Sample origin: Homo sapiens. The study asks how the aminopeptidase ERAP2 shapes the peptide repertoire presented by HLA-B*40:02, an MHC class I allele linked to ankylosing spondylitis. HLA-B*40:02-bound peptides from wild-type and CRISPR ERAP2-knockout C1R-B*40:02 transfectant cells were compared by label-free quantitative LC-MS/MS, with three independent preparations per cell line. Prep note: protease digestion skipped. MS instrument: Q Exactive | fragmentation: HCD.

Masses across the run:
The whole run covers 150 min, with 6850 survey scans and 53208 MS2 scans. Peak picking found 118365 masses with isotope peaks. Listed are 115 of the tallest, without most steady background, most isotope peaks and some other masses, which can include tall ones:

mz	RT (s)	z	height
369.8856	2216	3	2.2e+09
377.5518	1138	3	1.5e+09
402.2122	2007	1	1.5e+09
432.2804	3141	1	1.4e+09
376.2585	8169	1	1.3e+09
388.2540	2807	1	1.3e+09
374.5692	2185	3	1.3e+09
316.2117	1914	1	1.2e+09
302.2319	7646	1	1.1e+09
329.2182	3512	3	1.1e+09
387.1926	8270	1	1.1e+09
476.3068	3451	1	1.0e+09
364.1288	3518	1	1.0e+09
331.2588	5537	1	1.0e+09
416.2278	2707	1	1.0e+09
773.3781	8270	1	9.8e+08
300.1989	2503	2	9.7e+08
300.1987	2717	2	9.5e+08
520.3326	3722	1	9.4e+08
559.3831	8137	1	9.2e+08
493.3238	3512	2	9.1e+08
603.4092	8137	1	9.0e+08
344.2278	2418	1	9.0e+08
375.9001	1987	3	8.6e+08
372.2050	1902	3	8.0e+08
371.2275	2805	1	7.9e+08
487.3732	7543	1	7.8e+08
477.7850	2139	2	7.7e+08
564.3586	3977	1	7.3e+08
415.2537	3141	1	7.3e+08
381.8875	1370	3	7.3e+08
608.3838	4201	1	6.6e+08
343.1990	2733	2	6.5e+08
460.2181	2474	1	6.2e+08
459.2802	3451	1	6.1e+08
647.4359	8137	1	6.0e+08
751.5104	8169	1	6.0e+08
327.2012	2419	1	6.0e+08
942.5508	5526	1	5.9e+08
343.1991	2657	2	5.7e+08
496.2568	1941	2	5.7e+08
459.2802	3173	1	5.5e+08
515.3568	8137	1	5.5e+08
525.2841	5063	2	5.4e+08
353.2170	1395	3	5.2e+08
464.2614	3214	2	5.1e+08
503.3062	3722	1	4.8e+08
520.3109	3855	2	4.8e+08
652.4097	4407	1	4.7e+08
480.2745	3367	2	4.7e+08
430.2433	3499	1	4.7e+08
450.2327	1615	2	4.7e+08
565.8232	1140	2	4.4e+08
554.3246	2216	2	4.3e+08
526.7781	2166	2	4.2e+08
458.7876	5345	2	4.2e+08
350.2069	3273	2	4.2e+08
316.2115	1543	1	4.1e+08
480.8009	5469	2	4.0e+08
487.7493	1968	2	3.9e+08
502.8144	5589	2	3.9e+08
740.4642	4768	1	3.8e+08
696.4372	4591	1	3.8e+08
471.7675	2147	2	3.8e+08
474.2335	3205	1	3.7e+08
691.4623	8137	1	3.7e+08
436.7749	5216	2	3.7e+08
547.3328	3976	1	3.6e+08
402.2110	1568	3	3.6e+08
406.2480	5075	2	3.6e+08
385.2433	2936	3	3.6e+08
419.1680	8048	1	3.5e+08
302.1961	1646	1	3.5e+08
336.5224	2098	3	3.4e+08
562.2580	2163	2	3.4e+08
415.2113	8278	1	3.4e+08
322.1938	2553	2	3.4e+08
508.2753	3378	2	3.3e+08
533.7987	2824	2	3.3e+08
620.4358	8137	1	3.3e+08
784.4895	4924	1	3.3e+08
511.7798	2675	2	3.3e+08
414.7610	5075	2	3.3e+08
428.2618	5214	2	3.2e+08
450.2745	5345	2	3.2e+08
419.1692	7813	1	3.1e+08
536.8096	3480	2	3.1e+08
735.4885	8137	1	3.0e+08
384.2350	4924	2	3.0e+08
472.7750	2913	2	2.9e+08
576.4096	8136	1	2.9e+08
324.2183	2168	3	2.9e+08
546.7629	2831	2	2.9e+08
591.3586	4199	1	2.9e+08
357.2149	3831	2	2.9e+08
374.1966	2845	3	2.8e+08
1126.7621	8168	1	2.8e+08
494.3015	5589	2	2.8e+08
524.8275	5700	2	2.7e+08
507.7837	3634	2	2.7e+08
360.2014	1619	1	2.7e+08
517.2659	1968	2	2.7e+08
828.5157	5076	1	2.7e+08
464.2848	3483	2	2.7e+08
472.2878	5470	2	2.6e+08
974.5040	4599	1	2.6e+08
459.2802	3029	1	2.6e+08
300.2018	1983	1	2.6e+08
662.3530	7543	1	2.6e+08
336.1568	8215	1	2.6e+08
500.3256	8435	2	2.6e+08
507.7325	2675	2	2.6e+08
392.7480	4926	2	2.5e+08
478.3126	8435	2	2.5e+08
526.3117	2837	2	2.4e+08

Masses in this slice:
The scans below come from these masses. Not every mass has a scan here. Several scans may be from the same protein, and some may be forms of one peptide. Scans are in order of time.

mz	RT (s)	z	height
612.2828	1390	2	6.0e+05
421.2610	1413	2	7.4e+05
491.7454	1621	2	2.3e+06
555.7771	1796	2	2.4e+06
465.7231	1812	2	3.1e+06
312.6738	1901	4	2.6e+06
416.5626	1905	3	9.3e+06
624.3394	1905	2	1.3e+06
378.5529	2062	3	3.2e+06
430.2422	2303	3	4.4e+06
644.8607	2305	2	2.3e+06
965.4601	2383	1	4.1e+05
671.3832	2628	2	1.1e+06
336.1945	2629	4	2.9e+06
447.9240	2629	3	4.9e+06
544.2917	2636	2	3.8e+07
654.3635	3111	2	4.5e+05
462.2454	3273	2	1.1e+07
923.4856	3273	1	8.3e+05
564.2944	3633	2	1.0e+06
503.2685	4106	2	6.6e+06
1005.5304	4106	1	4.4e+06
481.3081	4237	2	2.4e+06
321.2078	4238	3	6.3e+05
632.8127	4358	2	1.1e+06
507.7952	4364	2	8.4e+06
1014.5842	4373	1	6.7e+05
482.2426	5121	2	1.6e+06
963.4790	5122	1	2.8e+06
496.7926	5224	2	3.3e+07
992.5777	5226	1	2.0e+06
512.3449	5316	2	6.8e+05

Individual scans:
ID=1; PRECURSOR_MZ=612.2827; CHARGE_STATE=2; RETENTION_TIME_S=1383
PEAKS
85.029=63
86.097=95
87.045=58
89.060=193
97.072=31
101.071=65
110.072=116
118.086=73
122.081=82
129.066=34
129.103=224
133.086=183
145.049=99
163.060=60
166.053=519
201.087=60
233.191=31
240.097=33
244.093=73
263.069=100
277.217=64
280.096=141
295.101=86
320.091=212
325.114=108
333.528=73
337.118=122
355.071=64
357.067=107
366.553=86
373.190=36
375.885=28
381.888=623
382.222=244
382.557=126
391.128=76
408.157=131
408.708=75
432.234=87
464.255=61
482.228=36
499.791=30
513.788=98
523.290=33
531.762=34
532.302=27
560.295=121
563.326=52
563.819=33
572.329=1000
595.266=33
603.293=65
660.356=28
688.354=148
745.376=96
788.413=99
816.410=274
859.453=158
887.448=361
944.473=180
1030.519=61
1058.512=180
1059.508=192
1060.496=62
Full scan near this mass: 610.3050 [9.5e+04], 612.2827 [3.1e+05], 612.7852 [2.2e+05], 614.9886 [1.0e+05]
Peptide matches:
1) RQFQQGAAGNM(+15.99)	99%
From: Signal recognition particle subunit SRP54 (SRP54, P61011)
Explained peaks:
imm(Q) 101.071
y1 166.053
y2-NH3 263.069
y2 280.096
y3-NH3 320.091
y3 337.118
b6^2 373.190
y4-NH3 391.128
y4 408.157
b7^2 408.708
b3 432.234
a4 532.302
b4 560.295
a5 660.356
b5 688.354
b6 745.376
a7 788.413
b7 816.410
a8 859.453
b8 887.448
b9 944.473
a10 1030.519
b10 1058.512
b10 M+1 1059.508

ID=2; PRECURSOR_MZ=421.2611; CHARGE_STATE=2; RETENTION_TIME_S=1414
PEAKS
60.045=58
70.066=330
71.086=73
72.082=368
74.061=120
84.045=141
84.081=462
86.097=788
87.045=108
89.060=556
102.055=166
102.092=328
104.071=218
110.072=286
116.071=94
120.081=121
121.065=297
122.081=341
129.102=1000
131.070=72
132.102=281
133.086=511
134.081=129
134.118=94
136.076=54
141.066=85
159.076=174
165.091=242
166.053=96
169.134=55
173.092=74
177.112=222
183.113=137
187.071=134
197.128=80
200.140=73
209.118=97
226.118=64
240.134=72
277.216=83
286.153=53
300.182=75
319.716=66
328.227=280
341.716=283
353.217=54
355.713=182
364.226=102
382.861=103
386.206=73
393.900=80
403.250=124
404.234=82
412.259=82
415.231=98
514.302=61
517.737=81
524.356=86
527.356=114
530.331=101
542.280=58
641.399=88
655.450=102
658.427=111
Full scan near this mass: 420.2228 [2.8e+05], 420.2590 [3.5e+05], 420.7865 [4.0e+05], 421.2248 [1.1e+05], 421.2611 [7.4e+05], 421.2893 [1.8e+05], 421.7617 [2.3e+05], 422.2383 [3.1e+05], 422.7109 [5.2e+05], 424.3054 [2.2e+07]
Peptide matches:
1) GEKAKPVL	80%
2) GEKKAPVL	15%
From: Apolipoprotein A-I (APOA1, P15497, Bos taurus), a common contaminant, if the peptide is right
Explained peaks under the best match:
imm(P) 70.066
imm(V) 72.082
imm(E-H2O) 84.045
imm(K-NH3) 84.081
imm(L/I) 86.097
imm(E) 102.055
y1 132.102
a2 159.076
b2 187.071
y6-NH3^2 319.716
y3 328.227
b7^2 355.713
b4 386.206
prec-H2O^2 412.259
b5 514.302
y5 527.356
y6 655.450

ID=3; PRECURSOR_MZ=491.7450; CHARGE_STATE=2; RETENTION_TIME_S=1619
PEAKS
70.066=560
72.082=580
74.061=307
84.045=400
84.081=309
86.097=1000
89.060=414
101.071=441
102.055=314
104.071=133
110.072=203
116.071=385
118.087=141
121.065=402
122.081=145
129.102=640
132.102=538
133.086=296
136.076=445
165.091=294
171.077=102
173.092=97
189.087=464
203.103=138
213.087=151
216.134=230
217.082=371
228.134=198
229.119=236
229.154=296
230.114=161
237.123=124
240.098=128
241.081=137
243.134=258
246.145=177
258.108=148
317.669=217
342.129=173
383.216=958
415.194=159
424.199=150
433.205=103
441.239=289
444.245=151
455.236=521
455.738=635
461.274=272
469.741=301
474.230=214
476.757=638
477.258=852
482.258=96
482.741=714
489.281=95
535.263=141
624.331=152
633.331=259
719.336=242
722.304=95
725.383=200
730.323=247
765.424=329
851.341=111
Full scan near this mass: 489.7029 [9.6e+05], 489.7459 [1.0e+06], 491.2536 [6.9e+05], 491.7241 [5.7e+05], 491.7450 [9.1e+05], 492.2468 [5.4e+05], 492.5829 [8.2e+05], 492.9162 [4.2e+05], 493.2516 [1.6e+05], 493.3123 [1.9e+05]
Peptide matches:
1) QETYSKQV	99%
From: Ubiquitin-conjugating enzyme E2 C (UBE2C, O00762)
Explained peaks:
imm(V) 72.082
imm(T) 74.061
imm(E-H2O) 84.045
imm(K-NH3) 84.081
a1 101.071
imm(E) 102.055
y1 118.087
imm(Y) 136.076
y2-H2O 228.134
y2-NH3 229.119
a2 230.114
b2-H2O 240.098
b2-NH3 241.081
y2 246.145
b2 258.108
b3-NH3 342.129
b7-H2O^2 424.199
b7^2 433.205
y4-NH3 444.245
y4 461.274
prec-H2O^2 482.741
y5 624.331
b6-H2O 719.336
y6 725.383

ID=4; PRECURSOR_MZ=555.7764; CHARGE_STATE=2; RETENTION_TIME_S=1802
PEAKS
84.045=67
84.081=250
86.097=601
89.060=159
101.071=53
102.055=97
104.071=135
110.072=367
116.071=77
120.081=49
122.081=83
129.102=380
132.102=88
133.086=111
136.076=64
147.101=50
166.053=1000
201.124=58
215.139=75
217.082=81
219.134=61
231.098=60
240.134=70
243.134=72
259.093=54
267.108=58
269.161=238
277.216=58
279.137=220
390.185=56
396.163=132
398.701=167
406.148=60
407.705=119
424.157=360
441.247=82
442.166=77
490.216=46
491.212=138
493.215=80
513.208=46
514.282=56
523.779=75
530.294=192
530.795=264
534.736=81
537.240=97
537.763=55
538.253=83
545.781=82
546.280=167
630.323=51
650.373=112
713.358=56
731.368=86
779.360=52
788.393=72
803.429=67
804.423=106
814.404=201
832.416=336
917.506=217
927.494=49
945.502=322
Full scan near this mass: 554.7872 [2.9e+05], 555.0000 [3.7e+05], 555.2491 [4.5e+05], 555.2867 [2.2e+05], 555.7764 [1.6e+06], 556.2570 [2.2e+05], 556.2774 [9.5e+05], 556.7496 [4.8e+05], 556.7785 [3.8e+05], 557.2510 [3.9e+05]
Peptide matches:
1) REVSTGTTIM(+15.99)	99%
From: Proteasome subunit beta type-6 (PSMB6, P28072)
Explained peaks:
imm(E-H2O) 84.045
imm(L/I) 86.097
imm(E) 102.055
y1 166.053
y2-CH4SO 215.139
y2 279.137
b8-H2O^2 407.705
prec-CH4SO^2 523.779
y5 538.253
b6 630.323
b7-H2O 713.358
b7 731.368
a8 804.423
b8-H2O 814.404
b8 832.416
a9 917.506
b9-H2O 927.494
b9 945.502

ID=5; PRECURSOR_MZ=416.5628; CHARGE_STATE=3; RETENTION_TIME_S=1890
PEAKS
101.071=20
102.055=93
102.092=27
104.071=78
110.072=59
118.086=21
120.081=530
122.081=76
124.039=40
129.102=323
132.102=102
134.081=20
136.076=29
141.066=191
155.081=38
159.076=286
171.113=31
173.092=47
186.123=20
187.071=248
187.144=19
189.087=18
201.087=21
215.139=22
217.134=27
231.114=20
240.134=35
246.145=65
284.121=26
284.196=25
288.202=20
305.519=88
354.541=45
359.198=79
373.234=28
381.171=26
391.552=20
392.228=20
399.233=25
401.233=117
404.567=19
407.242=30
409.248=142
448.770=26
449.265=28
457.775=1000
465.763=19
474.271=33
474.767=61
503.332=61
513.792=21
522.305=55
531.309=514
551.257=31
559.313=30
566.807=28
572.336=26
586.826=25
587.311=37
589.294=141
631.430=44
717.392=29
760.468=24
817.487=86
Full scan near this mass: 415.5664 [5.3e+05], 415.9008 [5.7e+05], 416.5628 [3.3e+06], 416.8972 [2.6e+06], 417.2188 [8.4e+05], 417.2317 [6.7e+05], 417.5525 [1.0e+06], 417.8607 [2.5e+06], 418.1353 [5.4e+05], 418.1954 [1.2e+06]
Peptide matches:
1) GEFPGEKSKRL	99%
From: General transcription factor 3C polypeptide 1 (GTF3C1, Q12789)
Explained peaks:
imm(E) 102.055
imm(F) 120.081
y1 132.102
PG internal 155.081
a2 159.076
b2 187.071
y2 288.202
y8^3 305.519
y9^3 354.541
y7^2 409.248
y8-H2O^2 448.770
y8-NH3^2 449.265
y8^2 457.775
y4 503.332
y9-H2O^2 522.305
y9^2 531.309
y10-H2O^2 586.826
y10-NH3^2 587.311
y5 631.430
y6 760.468
y7 817.487

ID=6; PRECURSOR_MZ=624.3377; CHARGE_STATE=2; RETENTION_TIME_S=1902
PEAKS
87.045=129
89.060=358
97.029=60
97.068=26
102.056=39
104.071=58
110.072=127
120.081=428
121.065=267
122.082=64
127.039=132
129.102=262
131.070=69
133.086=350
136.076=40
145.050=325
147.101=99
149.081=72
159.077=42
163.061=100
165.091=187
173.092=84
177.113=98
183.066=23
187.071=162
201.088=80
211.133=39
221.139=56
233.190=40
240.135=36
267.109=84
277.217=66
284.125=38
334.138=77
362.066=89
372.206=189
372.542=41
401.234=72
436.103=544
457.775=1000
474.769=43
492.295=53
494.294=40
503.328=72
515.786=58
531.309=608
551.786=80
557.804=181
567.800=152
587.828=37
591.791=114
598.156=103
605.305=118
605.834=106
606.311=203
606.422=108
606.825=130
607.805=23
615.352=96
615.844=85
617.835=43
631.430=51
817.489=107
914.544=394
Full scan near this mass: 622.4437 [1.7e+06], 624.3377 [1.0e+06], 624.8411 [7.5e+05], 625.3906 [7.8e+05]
The same neutral mass as scan 5, at another charge and at about the same time. Shared peaks include scan 5's b2, y4, y5, y7, y8^2 and y9^2.
Peptide matches:
1) GEFPGEKSKRL	90%
From: General transcription factor 3C polypeptide 1 (GTF3C1, Q12789)
Explained peaks:
imm(E) 102.056
imm(F) 120.081
a2 159.077
b2 187.071
PGE internal 284.125
b3 334.138
y8^2 457.775
y4 503.328
y9^2 531.309
y5 631.430
y7 817.489
y8 914.544

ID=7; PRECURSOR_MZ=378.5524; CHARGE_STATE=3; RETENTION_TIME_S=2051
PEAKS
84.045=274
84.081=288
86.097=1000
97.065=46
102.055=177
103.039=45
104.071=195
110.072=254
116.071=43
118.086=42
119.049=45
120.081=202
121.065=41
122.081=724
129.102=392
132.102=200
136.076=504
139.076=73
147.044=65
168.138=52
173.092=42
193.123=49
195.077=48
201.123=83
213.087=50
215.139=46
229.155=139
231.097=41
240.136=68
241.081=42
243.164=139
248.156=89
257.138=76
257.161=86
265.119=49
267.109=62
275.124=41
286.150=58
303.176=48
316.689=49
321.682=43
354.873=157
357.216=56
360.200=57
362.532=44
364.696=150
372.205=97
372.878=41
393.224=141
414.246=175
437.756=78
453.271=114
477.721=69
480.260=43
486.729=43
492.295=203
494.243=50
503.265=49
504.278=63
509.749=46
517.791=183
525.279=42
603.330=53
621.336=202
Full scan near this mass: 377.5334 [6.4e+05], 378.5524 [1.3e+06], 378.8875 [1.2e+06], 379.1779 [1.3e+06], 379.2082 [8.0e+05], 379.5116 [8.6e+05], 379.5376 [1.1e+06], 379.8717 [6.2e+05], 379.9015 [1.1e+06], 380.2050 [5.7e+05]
Peptide matches:
1) REKVEVFRA	99%
From: Intraflagellar transport protein 27 homolog (IFT27, Q9BW83)
Explained peaks:
imm(E-H2O) 84.045
imm(K-NH3) 84.081
imm(E) 102.055
imm(F) 120.081
b4-H2O^2 248.156
b4^2 257.161
b2 286.150
b5^2 321.682
prec-NH3^3 372.878
y3 393.224
b3 414.246
y4 492.295
y5-H2O 603.330
y5 621.336

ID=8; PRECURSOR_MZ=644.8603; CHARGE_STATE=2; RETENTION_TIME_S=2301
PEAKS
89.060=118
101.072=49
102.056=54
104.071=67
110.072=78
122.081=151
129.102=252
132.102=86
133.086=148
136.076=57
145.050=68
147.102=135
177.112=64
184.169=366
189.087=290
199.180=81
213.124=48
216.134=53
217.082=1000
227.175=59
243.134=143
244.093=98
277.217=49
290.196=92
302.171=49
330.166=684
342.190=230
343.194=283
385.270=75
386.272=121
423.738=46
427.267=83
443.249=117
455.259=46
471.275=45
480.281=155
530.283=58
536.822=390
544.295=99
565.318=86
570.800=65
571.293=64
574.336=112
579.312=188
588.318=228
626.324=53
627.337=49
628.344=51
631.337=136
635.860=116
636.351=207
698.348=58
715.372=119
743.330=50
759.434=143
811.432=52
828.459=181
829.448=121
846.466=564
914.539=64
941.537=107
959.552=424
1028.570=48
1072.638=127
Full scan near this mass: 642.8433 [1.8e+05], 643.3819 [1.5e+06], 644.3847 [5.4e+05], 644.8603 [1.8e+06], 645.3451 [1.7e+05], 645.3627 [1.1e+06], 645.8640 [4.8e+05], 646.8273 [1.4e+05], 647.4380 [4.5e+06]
Peptide matches:
1) SEILSKKQNEL	99%
From: DNA repair protein RAD50 (RAD50, Q92878)
Explained peaks:
imm(Q) 101.072
imm(E) 102.056
y1 132.102
a2 189.087
IL-CO internal 199.180
SK internal 216.134
b2 217.082
IL internal 227.175
y2-H2O 243.134
NE internal 244.093
a3 302.171
b3 330.166
y7^2 423.738
b4 443.249
y8-H2O^2 471.275
y8^2 480.281
b5 530.283
y9^2 536.822
b10-NH3^2 570.800
b10^2 579.312
y5 631.337
prec-H2O^2 635.860
prec-NH3^2 636.351
y6 759.434
y7-H2O 828.459
y7-NH3 829.448
y7 846.466
b8 914.539
y8-H2O 941.537
y8 959.552
b9 1028.570
y9 1072.638

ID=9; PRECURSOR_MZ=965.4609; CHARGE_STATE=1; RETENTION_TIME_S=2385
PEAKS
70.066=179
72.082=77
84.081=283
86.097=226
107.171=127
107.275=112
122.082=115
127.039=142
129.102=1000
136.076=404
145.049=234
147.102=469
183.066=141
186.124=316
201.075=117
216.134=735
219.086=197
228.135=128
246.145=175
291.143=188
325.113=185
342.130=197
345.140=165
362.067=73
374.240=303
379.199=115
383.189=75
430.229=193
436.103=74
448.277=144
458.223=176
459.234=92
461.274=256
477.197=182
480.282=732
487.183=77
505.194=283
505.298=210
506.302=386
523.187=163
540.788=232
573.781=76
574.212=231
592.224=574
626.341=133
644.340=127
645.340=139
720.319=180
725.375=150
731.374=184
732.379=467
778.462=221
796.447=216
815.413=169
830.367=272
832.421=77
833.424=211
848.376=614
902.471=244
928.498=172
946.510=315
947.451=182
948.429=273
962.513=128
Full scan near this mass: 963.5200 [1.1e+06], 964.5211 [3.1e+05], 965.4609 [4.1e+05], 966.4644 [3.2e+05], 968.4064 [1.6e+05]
Peptide matches:
1) (-17.03)-QETYSKQV	99%
From: Ubiquitin-conjugating enzyme E2 C (UBE2C, O00762)
Explained peaks:
imm(V) 72.082
imm(K-NH3) 84.081
imm(Y) 136.076
y2-H2O 228.135
y2 246.145
b3 342.130
y3 374.240
YSK internal 379.199
y4 461.274
a4 477.197
b4-H2O 487.183
b4 505.194
b5-H2O 574.212
b5 592.224
b6 720.319
b7-H2O 830.367
b7 848.376
prec-H2O 947.451
prec-NH3 948.429

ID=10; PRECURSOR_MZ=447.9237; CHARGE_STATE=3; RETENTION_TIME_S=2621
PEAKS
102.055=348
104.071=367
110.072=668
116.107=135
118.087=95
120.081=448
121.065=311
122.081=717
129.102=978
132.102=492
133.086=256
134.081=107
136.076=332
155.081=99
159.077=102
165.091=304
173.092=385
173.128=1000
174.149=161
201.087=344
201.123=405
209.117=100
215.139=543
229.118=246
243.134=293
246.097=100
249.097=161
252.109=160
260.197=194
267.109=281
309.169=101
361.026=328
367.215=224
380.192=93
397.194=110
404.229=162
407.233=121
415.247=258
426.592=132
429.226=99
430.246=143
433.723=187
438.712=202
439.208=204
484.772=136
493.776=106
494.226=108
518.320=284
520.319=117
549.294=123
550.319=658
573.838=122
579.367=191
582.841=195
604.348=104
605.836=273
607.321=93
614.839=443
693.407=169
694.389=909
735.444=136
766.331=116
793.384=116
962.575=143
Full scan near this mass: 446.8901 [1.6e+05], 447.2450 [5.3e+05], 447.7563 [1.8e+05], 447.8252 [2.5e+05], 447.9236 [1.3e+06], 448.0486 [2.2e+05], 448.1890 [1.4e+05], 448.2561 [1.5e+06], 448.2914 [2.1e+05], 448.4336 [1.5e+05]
Peptide matches:
1) IEHNLSKIM(+15.99)KL	99%
From: DNA repair protein RAD50 (RAD50, Q92878)
Explained peaks:
imm(E) 102.055
imm(H) 110.072
y1 132.102
a2 215.139
b2 243.134
y2 260.197
y9^3 367.215
b3 380.192
y3 407.233
prec-CH4SO^3 426.592
y9-CH4SO^2 518.320
y4 520.319
y9^2 550.319
y10-CH4SO^2 582.841
b10^2 605.836
b5 607.321
y10^2 614.839
y6 735.444
y8 962.575

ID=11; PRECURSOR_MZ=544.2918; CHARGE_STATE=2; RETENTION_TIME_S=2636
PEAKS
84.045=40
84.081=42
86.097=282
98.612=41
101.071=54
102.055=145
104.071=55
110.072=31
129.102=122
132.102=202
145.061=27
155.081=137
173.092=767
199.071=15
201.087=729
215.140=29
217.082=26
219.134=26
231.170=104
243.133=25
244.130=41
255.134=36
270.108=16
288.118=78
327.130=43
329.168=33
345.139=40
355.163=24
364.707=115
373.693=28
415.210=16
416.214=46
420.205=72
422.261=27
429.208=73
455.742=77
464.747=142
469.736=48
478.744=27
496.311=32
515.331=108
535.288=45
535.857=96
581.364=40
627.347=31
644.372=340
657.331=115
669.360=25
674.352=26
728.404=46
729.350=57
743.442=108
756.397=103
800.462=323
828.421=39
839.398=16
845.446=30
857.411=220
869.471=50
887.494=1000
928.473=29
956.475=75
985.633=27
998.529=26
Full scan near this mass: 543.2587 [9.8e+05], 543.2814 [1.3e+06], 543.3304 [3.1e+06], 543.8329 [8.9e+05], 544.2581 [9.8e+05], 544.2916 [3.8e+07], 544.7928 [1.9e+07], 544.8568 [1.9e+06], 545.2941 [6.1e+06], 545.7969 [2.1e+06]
Peptide matches:
1) AESGVERQVL	99%
From: Proteasome subunit beta type-6 (PSMB6, P28072)
Explained peaks:
imm(E-H2O) 84.045
imm(L/I) 86.097
imm(Q) 101.071
imm(E) 102.055
y1 132.102
SG internal 145.061
a2 173.092
ES-H2O internal 199.071
b2 201.087
ES internal 217.082
y2 231.170
SGV internal 244.130
b3-H2O 270.108
b3 288.118
b4-H2O 327.130
b4 345.139
b8-H2O^2 420.205
b8^2 429.208
b9-H2O^2 469.736
b9^2 478.744
y4 515.331
prec-H2O^2 535.288
y5-NH3 627.347
y5 644.372
b7 729.350
y6 743.442
y7 800.462
b8-H2O 839.398
b8 857.411
y8 887.494
b9 956.475
y9-H2O 998.529

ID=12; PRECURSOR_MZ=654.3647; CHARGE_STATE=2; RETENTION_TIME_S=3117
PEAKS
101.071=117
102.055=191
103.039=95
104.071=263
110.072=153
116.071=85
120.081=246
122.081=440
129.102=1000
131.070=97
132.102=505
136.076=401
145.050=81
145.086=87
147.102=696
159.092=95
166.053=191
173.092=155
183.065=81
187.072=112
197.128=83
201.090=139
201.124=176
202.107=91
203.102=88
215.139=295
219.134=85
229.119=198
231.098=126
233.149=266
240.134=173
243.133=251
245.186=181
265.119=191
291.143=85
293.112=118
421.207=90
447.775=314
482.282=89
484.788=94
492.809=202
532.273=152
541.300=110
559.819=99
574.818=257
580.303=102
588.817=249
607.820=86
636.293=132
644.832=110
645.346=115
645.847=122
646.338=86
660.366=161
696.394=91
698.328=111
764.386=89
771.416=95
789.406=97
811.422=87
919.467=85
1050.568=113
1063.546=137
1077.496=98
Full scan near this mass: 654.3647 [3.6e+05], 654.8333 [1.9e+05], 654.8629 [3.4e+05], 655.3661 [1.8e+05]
Peptide matches:
1) KEYSQKAVEIL	99%
From: E3 ubiquitin-protein ligase UBR4 (UBR4, Q5T4S7)
Explained peaks:
imm(Q) 101.071
imm(E) 102.055
y1 132.102
imm(Y) 136.076
b2-H2O 240.134
y2 245.186
b3 421.207
b9^2 532.273
b10-NH3^2 580.303
b10^2 588.817
b5 636.293
prec-H2O^2 645.346
prec-NH3^2 645.847
b6 764.386
y9 1050.568
b9 1063.546

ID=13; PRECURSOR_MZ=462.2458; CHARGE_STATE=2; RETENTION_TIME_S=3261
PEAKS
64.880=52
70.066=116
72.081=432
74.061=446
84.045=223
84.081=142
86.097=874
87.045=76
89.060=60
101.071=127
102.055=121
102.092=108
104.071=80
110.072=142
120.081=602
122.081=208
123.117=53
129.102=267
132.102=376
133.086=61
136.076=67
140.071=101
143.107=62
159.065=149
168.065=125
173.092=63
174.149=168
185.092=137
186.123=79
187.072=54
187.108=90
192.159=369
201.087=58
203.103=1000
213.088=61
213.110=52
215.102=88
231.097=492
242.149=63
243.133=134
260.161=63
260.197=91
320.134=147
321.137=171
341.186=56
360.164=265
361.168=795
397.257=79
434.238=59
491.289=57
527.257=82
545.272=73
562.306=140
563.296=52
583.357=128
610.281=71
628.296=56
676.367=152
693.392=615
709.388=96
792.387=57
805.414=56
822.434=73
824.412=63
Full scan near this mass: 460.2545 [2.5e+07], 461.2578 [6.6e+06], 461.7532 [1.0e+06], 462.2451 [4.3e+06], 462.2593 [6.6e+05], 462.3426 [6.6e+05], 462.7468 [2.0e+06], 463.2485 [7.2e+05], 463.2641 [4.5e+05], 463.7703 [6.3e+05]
Peptide matches:
1) TEGKTFQL	99%
From: Glycine--tRNA ligase (GARS1, P41250)
Explained peaks:
a1 74.061
imm(E-H2O) 84.045
imm(K-NH3) 84.081
imm(L/I) 86.097
imm(Q) 101.071
imm(E) 102.055
imm(F) 120.081
y1 132.102
GK internal 186.123
EG internal 187.072
a2 203.103
b2-H2O 213.088
b2 231.097
y2-H2O 242.149
y2-NH3 243.133
y2 260.161
GKTF internal 434.238
y6-NH3 676.367
y6 693.392
b7 792.387
y7-NH3 805.414
y7 822.434

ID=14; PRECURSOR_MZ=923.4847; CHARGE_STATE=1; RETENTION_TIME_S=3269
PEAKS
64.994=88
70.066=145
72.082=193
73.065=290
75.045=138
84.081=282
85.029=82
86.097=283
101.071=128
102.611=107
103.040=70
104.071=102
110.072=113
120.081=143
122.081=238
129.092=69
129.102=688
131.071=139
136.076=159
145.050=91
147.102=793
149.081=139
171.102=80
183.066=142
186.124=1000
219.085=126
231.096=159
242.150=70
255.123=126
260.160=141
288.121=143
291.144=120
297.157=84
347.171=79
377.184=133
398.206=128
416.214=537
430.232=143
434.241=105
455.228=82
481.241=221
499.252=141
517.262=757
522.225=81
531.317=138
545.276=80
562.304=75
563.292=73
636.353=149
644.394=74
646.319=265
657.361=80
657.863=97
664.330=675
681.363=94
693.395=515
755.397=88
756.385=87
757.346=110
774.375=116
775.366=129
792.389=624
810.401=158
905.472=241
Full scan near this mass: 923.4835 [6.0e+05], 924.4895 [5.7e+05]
The same neutral mass as scan 13, in a different charge state and at about the same time. Shared peaks include that scan's b2, b7, y2 and y6.
Peptide matches:
1) TEGKTFQL	99%
From: Glycine--tRNA ligase (GARS1, P41250)
Explained peaks:
imm(K-NH3) 84.081
imm(L/I) 86.097
imm(Q) 101.071
imm(F) 120.081
b2 231.096
y2-H2O 242.150
y2 260.160
b3 288.121
TFQ internal 377.184
b4-H2O 398.206
b4 416.214
GKTF internal 434.241
b5-H2O 499.252
b5 517.262
b6-H2O 646.319
b6 664.330
y6 693.395
b7-H2O 774.375
b7-NH3 775.366
b7 792.389
prec-H2O 905.472

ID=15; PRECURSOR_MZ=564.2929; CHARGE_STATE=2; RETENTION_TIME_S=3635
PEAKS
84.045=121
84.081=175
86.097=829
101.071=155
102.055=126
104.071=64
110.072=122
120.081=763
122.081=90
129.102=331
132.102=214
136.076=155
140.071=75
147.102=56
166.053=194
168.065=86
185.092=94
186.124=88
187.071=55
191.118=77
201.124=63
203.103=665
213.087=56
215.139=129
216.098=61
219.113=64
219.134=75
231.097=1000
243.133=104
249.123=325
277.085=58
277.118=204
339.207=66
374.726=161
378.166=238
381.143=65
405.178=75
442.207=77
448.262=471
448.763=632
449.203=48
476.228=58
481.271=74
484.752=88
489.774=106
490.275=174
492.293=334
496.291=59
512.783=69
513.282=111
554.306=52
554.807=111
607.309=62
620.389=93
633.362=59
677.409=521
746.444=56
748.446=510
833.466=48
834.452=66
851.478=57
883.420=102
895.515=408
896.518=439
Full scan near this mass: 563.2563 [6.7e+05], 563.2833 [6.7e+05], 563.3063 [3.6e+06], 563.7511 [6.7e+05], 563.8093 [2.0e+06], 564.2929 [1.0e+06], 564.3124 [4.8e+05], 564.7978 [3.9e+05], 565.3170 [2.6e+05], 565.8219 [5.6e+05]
Peptide matches:
1) FEQVQHNLL	90%
From: E3 ubiquitin-protein ligase UBR4 (UBR4, Q5T4S7)
Explained peaks:
imm(E-H2O) 84.045
imm(L/I) 86.097
imm(Q) 101.071
imm(E) 102.055
imm(H) 110.072
imm(F) 120.081
y1 132.102
a2 249.123
b2 277.118
b3 405.178
b7^2 442.207
y4 496.291
y7-NH3 834.452
y7 851.478
Apparently also in the isolation window: TEFAGKGLRF, 2+, precursor 563.31. Ions: b2 231.097, b3 378.166, b4 449.203, y4 492.293, y5 620.389, y6 677.409, y7 748.446, y8 895.515

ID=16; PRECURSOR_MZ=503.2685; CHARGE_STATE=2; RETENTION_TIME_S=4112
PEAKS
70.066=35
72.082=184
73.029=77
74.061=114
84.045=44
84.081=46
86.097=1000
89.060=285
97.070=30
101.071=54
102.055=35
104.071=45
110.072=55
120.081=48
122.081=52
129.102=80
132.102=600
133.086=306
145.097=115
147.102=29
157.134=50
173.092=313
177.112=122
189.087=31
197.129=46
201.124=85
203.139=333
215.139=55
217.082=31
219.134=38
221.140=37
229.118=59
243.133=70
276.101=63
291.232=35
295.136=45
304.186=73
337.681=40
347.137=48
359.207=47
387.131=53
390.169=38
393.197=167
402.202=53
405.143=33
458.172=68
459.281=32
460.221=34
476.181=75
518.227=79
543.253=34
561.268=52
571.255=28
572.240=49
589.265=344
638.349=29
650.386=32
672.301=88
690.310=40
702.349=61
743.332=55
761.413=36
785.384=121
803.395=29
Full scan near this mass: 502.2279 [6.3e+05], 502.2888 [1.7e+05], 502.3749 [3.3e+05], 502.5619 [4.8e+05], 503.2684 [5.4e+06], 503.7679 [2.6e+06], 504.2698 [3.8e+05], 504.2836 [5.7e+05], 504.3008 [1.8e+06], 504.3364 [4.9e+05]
Peptide matches:
1) IEM(+15.99)QAITAL	99%
From: GTP-binding protein 4 (GTPBP4, Q9BZE4)
Explained peaks:
imm(T) 74.061
imm(E-H2O) 84.045
imm(L/I) 86.097
imm(Q) 101.071
imm(E) 102.055
y1 132.102
TA-CO internal 145.097
TA internal 173.092
y2 203.139
a2 215.139
b2 243.133
M(+15.99)Q internal 276.101
y3 304.186
M(+15.99)QA internal 347.137
EM(+15.99)Q-H2O internal 387.131
b3 390.169
EM(+15.99)Q internal 405.143
M(+15.99)QAI internal 460.221
EM(+15.99)QA internal 476.181
b4 518.227
a5 561.268
b5-H2O 571.255
b5-NH3 572.240
b5 589.265
b6-CH4SO 638.349
b6 702.349
b7-H2O 785.384
b7 803.395

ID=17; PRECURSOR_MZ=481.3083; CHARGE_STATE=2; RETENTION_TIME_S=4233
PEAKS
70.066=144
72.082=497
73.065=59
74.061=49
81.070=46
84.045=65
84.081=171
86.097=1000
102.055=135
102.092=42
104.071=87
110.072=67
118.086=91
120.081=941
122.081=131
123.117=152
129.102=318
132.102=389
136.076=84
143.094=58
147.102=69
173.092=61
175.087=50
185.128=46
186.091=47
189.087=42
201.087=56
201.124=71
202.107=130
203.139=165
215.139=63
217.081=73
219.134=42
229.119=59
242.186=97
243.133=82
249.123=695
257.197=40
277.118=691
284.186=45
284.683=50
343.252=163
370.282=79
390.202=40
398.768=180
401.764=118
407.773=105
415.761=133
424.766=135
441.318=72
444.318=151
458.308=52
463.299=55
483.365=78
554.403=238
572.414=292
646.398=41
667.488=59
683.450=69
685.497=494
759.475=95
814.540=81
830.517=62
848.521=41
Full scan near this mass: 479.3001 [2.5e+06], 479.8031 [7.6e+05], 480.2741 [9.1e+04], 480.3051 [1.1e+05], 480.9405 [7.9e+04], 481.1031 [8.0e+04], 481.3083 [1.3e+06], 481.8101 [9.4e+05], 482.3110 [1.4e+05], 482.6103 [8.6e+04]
Peptide matches:
1) FEIKKLAL	99%
From: Centromere protein H (CENPH, Q9H3R5)
Explained peaks:
imm(E-H2O) 84.045
imm(K-NH3) 84.081
imm(L/I) 86.097
imm(E) 102.055
imm(F) 120.081
y1 132.102
y2-H2O 185.128
y2 203.139
EI-CO internal 215.139
IK internal 242.186
EI internal 243.133
a2 249.123
KK internal 257.197
b2 277.118
y6^2 343.252
IKK internal 370.282
b3 390.202
y7-H2O^2 398.768
y7^2 407.773
b7^2 415.761
KKLA internal 441.318
y4 444.318
IKKL internal 483.365
y5 572.414
b5 646.398
y6 685.497
b6 759.475
y7 814.540
b7 830.517

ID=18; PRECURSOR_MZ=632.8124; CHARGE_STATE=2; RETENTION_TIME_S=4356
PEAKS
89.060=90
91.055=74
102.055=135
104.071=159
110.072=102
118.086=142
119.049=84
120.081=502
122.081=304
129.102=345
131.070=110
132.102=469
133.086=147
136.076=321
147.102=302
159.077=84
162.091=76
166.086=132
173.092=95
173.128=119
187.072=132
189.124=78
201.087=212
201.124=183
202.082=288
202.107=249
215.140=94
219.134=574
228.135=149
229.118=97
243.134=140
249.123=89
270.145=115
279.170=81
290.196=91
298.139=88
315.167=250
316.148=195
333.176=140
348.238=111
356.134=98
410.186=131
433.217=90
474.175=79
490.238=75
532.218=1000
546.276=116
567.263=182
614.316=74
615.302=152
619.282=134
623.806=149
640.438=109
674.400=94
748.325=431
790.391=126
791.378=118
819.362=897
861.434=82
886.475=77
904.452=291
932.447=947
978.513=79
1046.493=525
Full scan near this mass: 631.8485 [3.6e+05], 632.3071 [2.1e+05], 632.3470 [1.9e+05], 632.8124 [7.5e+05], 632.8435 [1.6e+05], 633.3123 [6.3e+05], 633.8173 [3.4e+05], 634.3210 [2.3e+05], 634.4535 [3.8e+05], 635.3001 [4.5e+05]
Peptide matches:
1) REFGEEALNSL	99%
From: ADP-ribose pyrophosphatase, mitochondrial (NUDT9, Q9BW91)
Explained peaks:
imm(E) 102.055
imm(F) 120.081
y1 132.102
GE-CO internal 159.077
EA-CO internal 173.092
GE internal 187.072
EA internal 201.087
y2-H2O 201.124
NS internal 202.082
y2 219.134
LN internal 228.135
y3-H2O 315.167
y3-NH3 316.148
y3 333.176
b7^2 410.186
b3 433.217
b4 490.238
b10^2 567.263
b5 619.282
prec-H2O^2 623.806
b6 748.325
b7 819.362
a8 904.452
b8 932.447
b9 1046.493

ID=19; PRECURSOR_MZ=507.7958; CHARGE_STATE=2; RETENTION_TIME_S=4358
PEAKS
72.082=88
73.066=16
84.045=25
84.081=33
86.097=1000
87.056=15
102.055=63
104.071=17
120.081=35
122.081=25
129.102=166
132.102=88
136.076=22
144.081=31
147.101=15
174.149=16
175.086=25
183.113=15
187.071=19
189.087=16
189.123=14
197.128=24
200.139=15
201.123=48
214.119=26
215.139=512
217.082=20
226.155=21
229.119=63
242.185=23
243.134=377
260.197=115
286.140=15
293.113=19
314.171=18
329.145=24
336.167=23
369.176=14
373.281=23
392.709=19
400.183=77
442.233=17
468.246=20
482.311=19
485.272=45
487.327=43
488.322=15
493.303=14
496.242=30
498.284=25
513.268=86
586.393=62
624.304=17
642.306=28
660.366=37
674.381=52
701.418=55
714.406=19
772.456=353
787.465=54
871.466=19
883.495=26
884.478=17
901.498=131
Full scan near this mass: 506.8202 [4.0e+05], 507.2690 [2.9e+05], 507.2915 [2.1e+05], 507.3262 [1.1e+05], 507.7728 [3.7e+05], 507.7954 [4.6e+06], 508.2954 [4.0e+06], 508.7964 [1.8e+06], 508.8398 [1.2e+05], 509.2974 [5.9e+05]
Peptide matches:
1) LEADVNIKL	99%
From: Signal recognition particle subunit SRP54 (SRP54, P61011)
Explained peaks:
imm(V) 72.082
imm(E-H2O) 84.045
imm(K-NH3) 84.081
imm(L/I) 86.097
imm(N) 87.056
imm(E) 102.055
y1 132.102
AD internal 187.071
VN internal 214.119
a2 215.139
y2-H2O 242.185
b2 243.134
y2 260.197
ADV internal 286.140
b3 314.171
DVN internal 329.145
y3 373.281
ADVN internal 400.183
DVNI internal 442.233
y4 487.327
y5 586.393
b6-H2O 624.304
b6 642.306
y6 701.418
y7 772.456
b8 883.495
y8-NH3 884.478
y8 901.498

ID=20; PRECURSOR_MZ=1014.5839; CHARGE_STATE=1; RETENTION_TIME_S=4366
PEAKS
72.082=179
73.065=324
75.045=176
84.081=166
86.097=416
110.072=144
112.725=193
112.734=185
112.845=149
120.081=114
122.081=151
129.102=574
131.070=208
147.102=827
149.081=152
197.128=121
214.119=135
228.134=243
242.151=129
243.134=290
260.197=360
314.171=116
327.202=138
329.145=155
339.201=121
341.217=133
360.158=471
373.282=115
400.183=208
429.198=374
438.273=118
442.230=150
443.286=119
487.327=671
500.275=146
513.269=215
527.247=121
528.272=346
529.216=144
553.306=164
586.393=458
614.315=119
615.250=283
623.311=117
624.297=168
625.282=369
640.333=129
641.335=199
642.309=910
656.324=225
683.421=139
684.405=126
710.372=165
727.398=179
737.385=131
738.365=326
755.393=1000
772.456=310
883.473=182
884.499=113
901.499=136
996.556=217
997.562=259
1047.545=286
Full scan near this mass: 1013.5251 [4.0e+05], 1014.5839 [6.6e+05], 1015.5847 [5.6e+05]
Same neutral mass as scan 19, in a different charge state and at about the same time. The peaks in common include that scan's b3, b6, y2, y3, y4, y5, y7 and y8.
Peptide matches:
1) LEADVNIKL	99%
From: Signal recognition particle subunit SRP54 (SRP54, P61011)
Explained peaks:
imm(V) 72.082
imm(K-NH3) 84.081
imm(L/I) 86.097
VN internal 214.119
NI internal 228.134
b2 243.134
y2 260.197
b3 314.171
VNI internal 327.202
DVN internal 329.145
y3 373.282
ADVN internal 400.183
b4 429.198
DVNI internal 442.230
y4 487.327
a5 500.275
b5 528.272
y5 586.393
a6 614.315
b6-H2O 624.297
b6-NH3 625.282
b6 642.309
a7 727.398
b7-H2O 737.385
b7-NH3 738.365
b7 755.393
y7 772.456
y8 901.499
prec-NH3 997.562

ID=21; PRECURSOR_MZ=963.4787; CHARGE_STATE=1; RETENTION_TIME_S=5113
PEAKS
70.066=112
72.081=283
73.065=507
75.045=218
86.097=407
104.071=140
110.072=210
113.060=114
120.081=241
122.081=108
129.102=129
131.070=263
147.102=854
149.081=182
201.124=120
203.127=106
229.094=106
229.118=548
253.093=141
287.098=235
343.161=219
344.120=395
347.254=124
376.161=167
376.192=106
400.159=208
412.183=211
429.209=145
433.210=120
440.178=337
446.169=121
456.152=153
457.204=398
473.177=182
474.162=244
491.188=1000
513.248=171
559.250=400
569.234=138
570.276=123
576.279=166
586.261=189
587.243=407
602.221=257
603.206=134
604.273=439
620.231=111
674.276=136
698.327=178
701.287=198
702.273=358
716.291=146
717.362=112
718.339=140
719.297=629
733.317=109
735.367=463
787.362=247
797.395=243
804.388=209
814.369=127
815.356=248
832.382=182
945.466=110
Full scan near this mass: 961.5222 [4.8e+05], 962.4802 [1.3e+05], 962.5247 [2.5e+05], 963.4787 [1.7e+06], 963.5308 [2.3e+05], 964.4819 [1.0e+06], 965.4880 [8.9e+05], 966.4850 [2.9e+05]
Peptide matches:
1) VEFGGNDLL	95%
From: E3 ubiquitin-protein ligase UBR4 (UBR4, Q5T4S7)
Explained peaks:
imm(V) 72.081
imm(L/I) 86.097
imm(F) 120.081
a2 201.124
GGN internal 229.094
b2 229.118
GND internal 287.098
NDL internal 343.161
GGND internal 344.120
FGGN internal 376.161
b3 376.192
b4 433.210
a6 576.279
b6-H2O 586.261
b6-NH3 587.243
b6 604.273
b7-H2O 701.287
b7-NH3 702.273
y7-H2O 717.362
y7-NH3 718.339
b7 719.297
y7 735.367
a8 804.388
b8-H2O 814.369
b8-NH3 815.356
b8 832.382
prec-H2O 945.466

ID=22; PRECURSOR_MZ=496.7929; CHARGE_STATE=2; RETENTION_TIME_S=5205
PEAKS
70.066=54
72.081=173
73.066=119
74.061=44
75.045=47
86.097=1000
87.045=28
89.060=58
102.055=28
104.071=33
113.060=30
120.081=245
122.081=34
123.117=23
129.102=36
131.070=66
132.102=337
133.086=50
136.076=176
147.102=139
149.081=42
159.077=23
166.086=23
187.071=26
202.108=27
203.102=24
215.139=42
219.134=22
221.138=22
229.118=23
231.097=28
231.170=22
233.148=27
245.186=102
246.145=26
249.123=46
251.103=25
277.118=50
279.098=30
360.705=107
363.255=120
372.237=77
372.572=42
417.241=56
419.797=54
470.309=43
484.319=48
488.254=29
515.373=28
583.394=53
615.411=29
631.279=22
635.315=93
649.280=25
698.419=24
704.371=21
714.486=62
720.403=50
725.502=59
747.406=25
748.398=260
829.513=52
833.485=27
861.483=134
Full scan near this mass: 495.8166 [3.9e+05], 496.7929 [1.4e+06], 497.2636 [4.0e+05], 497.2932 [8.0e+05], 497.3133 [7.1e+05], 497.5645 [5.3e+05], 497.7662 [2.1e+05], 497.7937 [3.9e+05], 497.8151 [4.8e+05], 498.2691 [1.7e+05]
Peptide matches:
1) YDVRTILL	99%
From: Ubiquitin-conjugating enzyme E2 C (UBE2C, O00762)
Explained peaks:
imm(V) 72.081
imm(T) 74.061
imm(L/I) 86.097
y1 132.102
imm(Y) 136.076
TI internal 215.139
y2 245.186
a2 251.103
b2 279.098
VRTI internal 470.309
b5 635.315
y6 714.486
a6 720.403
b6 748.398
y7 829.513
a7 833.485
b7 861.483

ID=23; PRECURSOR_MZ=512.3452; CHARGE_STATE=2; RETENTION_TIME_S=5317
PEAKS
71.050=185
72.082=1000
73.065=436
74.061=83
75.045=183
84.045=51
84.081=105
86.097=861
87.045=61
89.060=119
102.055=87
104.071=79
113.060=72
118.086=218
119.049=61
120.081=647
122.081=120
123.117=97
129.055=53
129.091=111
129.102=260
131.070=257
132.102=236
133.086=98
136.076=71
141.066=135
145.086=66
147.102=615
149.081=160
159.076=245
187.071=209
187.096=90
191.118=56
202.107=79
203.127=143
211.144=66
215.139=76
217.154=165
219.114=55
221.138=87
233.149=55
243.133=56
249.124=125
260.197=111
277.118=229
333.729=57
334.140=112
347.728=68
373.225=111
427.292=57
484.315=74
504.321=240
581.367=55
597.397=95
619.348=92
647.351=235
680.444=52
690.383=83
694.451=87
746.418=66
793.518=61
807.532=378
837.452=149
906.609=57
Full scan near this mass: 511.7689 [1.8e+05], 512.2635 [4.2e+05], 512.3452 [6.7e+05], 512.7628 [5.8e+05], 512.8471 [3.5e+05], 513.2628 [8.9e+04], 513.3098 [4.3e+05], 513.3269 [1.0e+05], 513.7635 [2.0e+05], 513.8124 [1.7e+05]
Peptide matches:
1) LEKIIPLVV	99%
From: Cullin-associated NEDD8-dissociated protein 1 (CAND1, Q86VP6)
Explained peaks:
imm(V) 72.082
imm(E-H2O) 84.045
imm(K-NH3) 84.081
imm(L/I) 86.097
imm(E) 102.055
y1 118.086
a2 215.139
y2 217.154
b2 243.133
b6^2 347.728
y4 427.292
b4 484.315
b5 597.397
b6 694.451
b7 807.532
b8 906.609
Apparently also in the isolation window: GEFADPFKL, 2+, precursor 512.26. Ions: y1 132.102, b2 187.071, y2 260.197, b3 334.140, y4 504.321, y5 619.348, y6 690.383, y7 837.452

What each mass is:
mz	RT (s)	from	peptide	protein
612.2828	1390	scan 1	RQFQQGAAGNM(+15.99)	SRP54
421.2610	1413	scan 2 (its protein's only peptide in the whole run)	GEKAKPVL (uncertain)	APOA1 of Bos taurus, a contaminant, if the peptide is right (rests on one peptide)
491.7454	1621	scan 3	QETYSKQV	UBE2C
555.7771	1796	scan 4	REVSTGTTIM(+15.99)	PSMB6
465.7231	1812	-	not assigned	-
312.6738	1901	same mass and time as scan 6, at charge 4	GEFPGEKSKRL	GTF3C1
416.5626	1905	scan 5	GEFPGEKSKRL	GTF3C1
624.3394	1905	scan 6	GEFPGEKSKRL	GTF3C1
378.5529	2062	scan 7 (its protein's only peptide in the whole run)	REKVEVFRA	IFT27 (rests on one peptide)
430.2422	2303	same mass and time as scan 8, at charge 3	SEILSKKQNEL	RAD50
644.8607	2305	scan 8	SEILSKKQNEL	RAD50
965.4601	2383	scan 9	(-17.03)-QETYSKQV	UBE2C
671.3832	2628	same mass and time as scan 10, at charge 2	IEHNLSKIM(+15.99)KL	RAD50
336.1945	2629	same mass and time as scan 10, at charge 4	IEHNLSKIM(+15.99)KL	RAD50
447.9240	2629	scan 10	IEHNLSKIM(+15.99)KL	RAD50
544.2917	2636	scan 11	AESGVERQVL	PSMB6
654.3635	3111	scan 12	KEYSQKAVEIL	UBR4
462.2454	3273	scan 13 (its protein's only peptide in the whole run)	TEGKTFQL	GARS1 (rests on one peptide)
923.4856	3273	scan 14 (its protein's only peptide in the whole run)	TEGKTFQL	GARS1 (rests on one peptide)
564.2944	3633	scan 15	FEQVQHNLL	UBR4
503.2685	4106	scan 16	IEM(+15.99)QAITAL	GTPBP4
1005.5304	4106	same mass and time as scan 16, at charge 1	IEM(+15.99)QAITAL	GTPBP4
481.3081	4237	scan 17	FEIKKLAL	CENPH
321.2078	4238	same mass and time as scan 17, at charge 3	FEIKKLAL	CENPH
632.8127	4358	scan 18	REFGEEALNSL	NUDT9
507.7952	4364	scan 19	LEADVNIKL	SRP54
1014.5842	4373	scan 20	LEADVNIKL	SRP54
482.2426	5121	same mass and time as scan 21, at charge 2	VEFGGNDLL	UBR4
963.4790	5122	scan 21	VEFGGNDLL	UBR4
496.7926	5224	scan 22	YDVRTILL	UBE2C
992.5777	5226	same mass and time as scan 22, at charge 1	YDVRTILL	UBE2C
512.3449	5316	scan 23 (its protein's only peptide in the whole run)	LEKIIPLVV	CAND1 (rests on one peptide)

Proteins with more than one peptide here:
- Scans 1, 19 and 20: 2 peptides of Signal recognition particle subunit SRP54 (SRP54, P61011). These scans cover residues 40-48 and 485-495 of its 504 residues.
- Scans 3, 9 and 22: 2 peptides of Ubiquitin-conjugating enzyme E2 C (UBE2C, O00762). These scans cover residues 126-133 and 167-174 of its 179 residues.
- Scans 4 and 11: 2 peptides of Proteasome subunit beta type-6 (PSMB6, P28072). These scans cover residues 29-38 and 214-223 of its 239 residues.
- Scans 8 and 10: 2 peptides of DNA repair protein RAD50 (RAD50, Q92878). These scans cover residues 258-268 and 447-457 of its 1312 residues.
- Scans 12, 15 and 21: 3 peptides of E3 ubiquitin-protein ligase UBR4 (UBR4, Q5T4S7). These scans cover residues 877-885, 2301-2309 and 3487-3497 of its 5183 residues.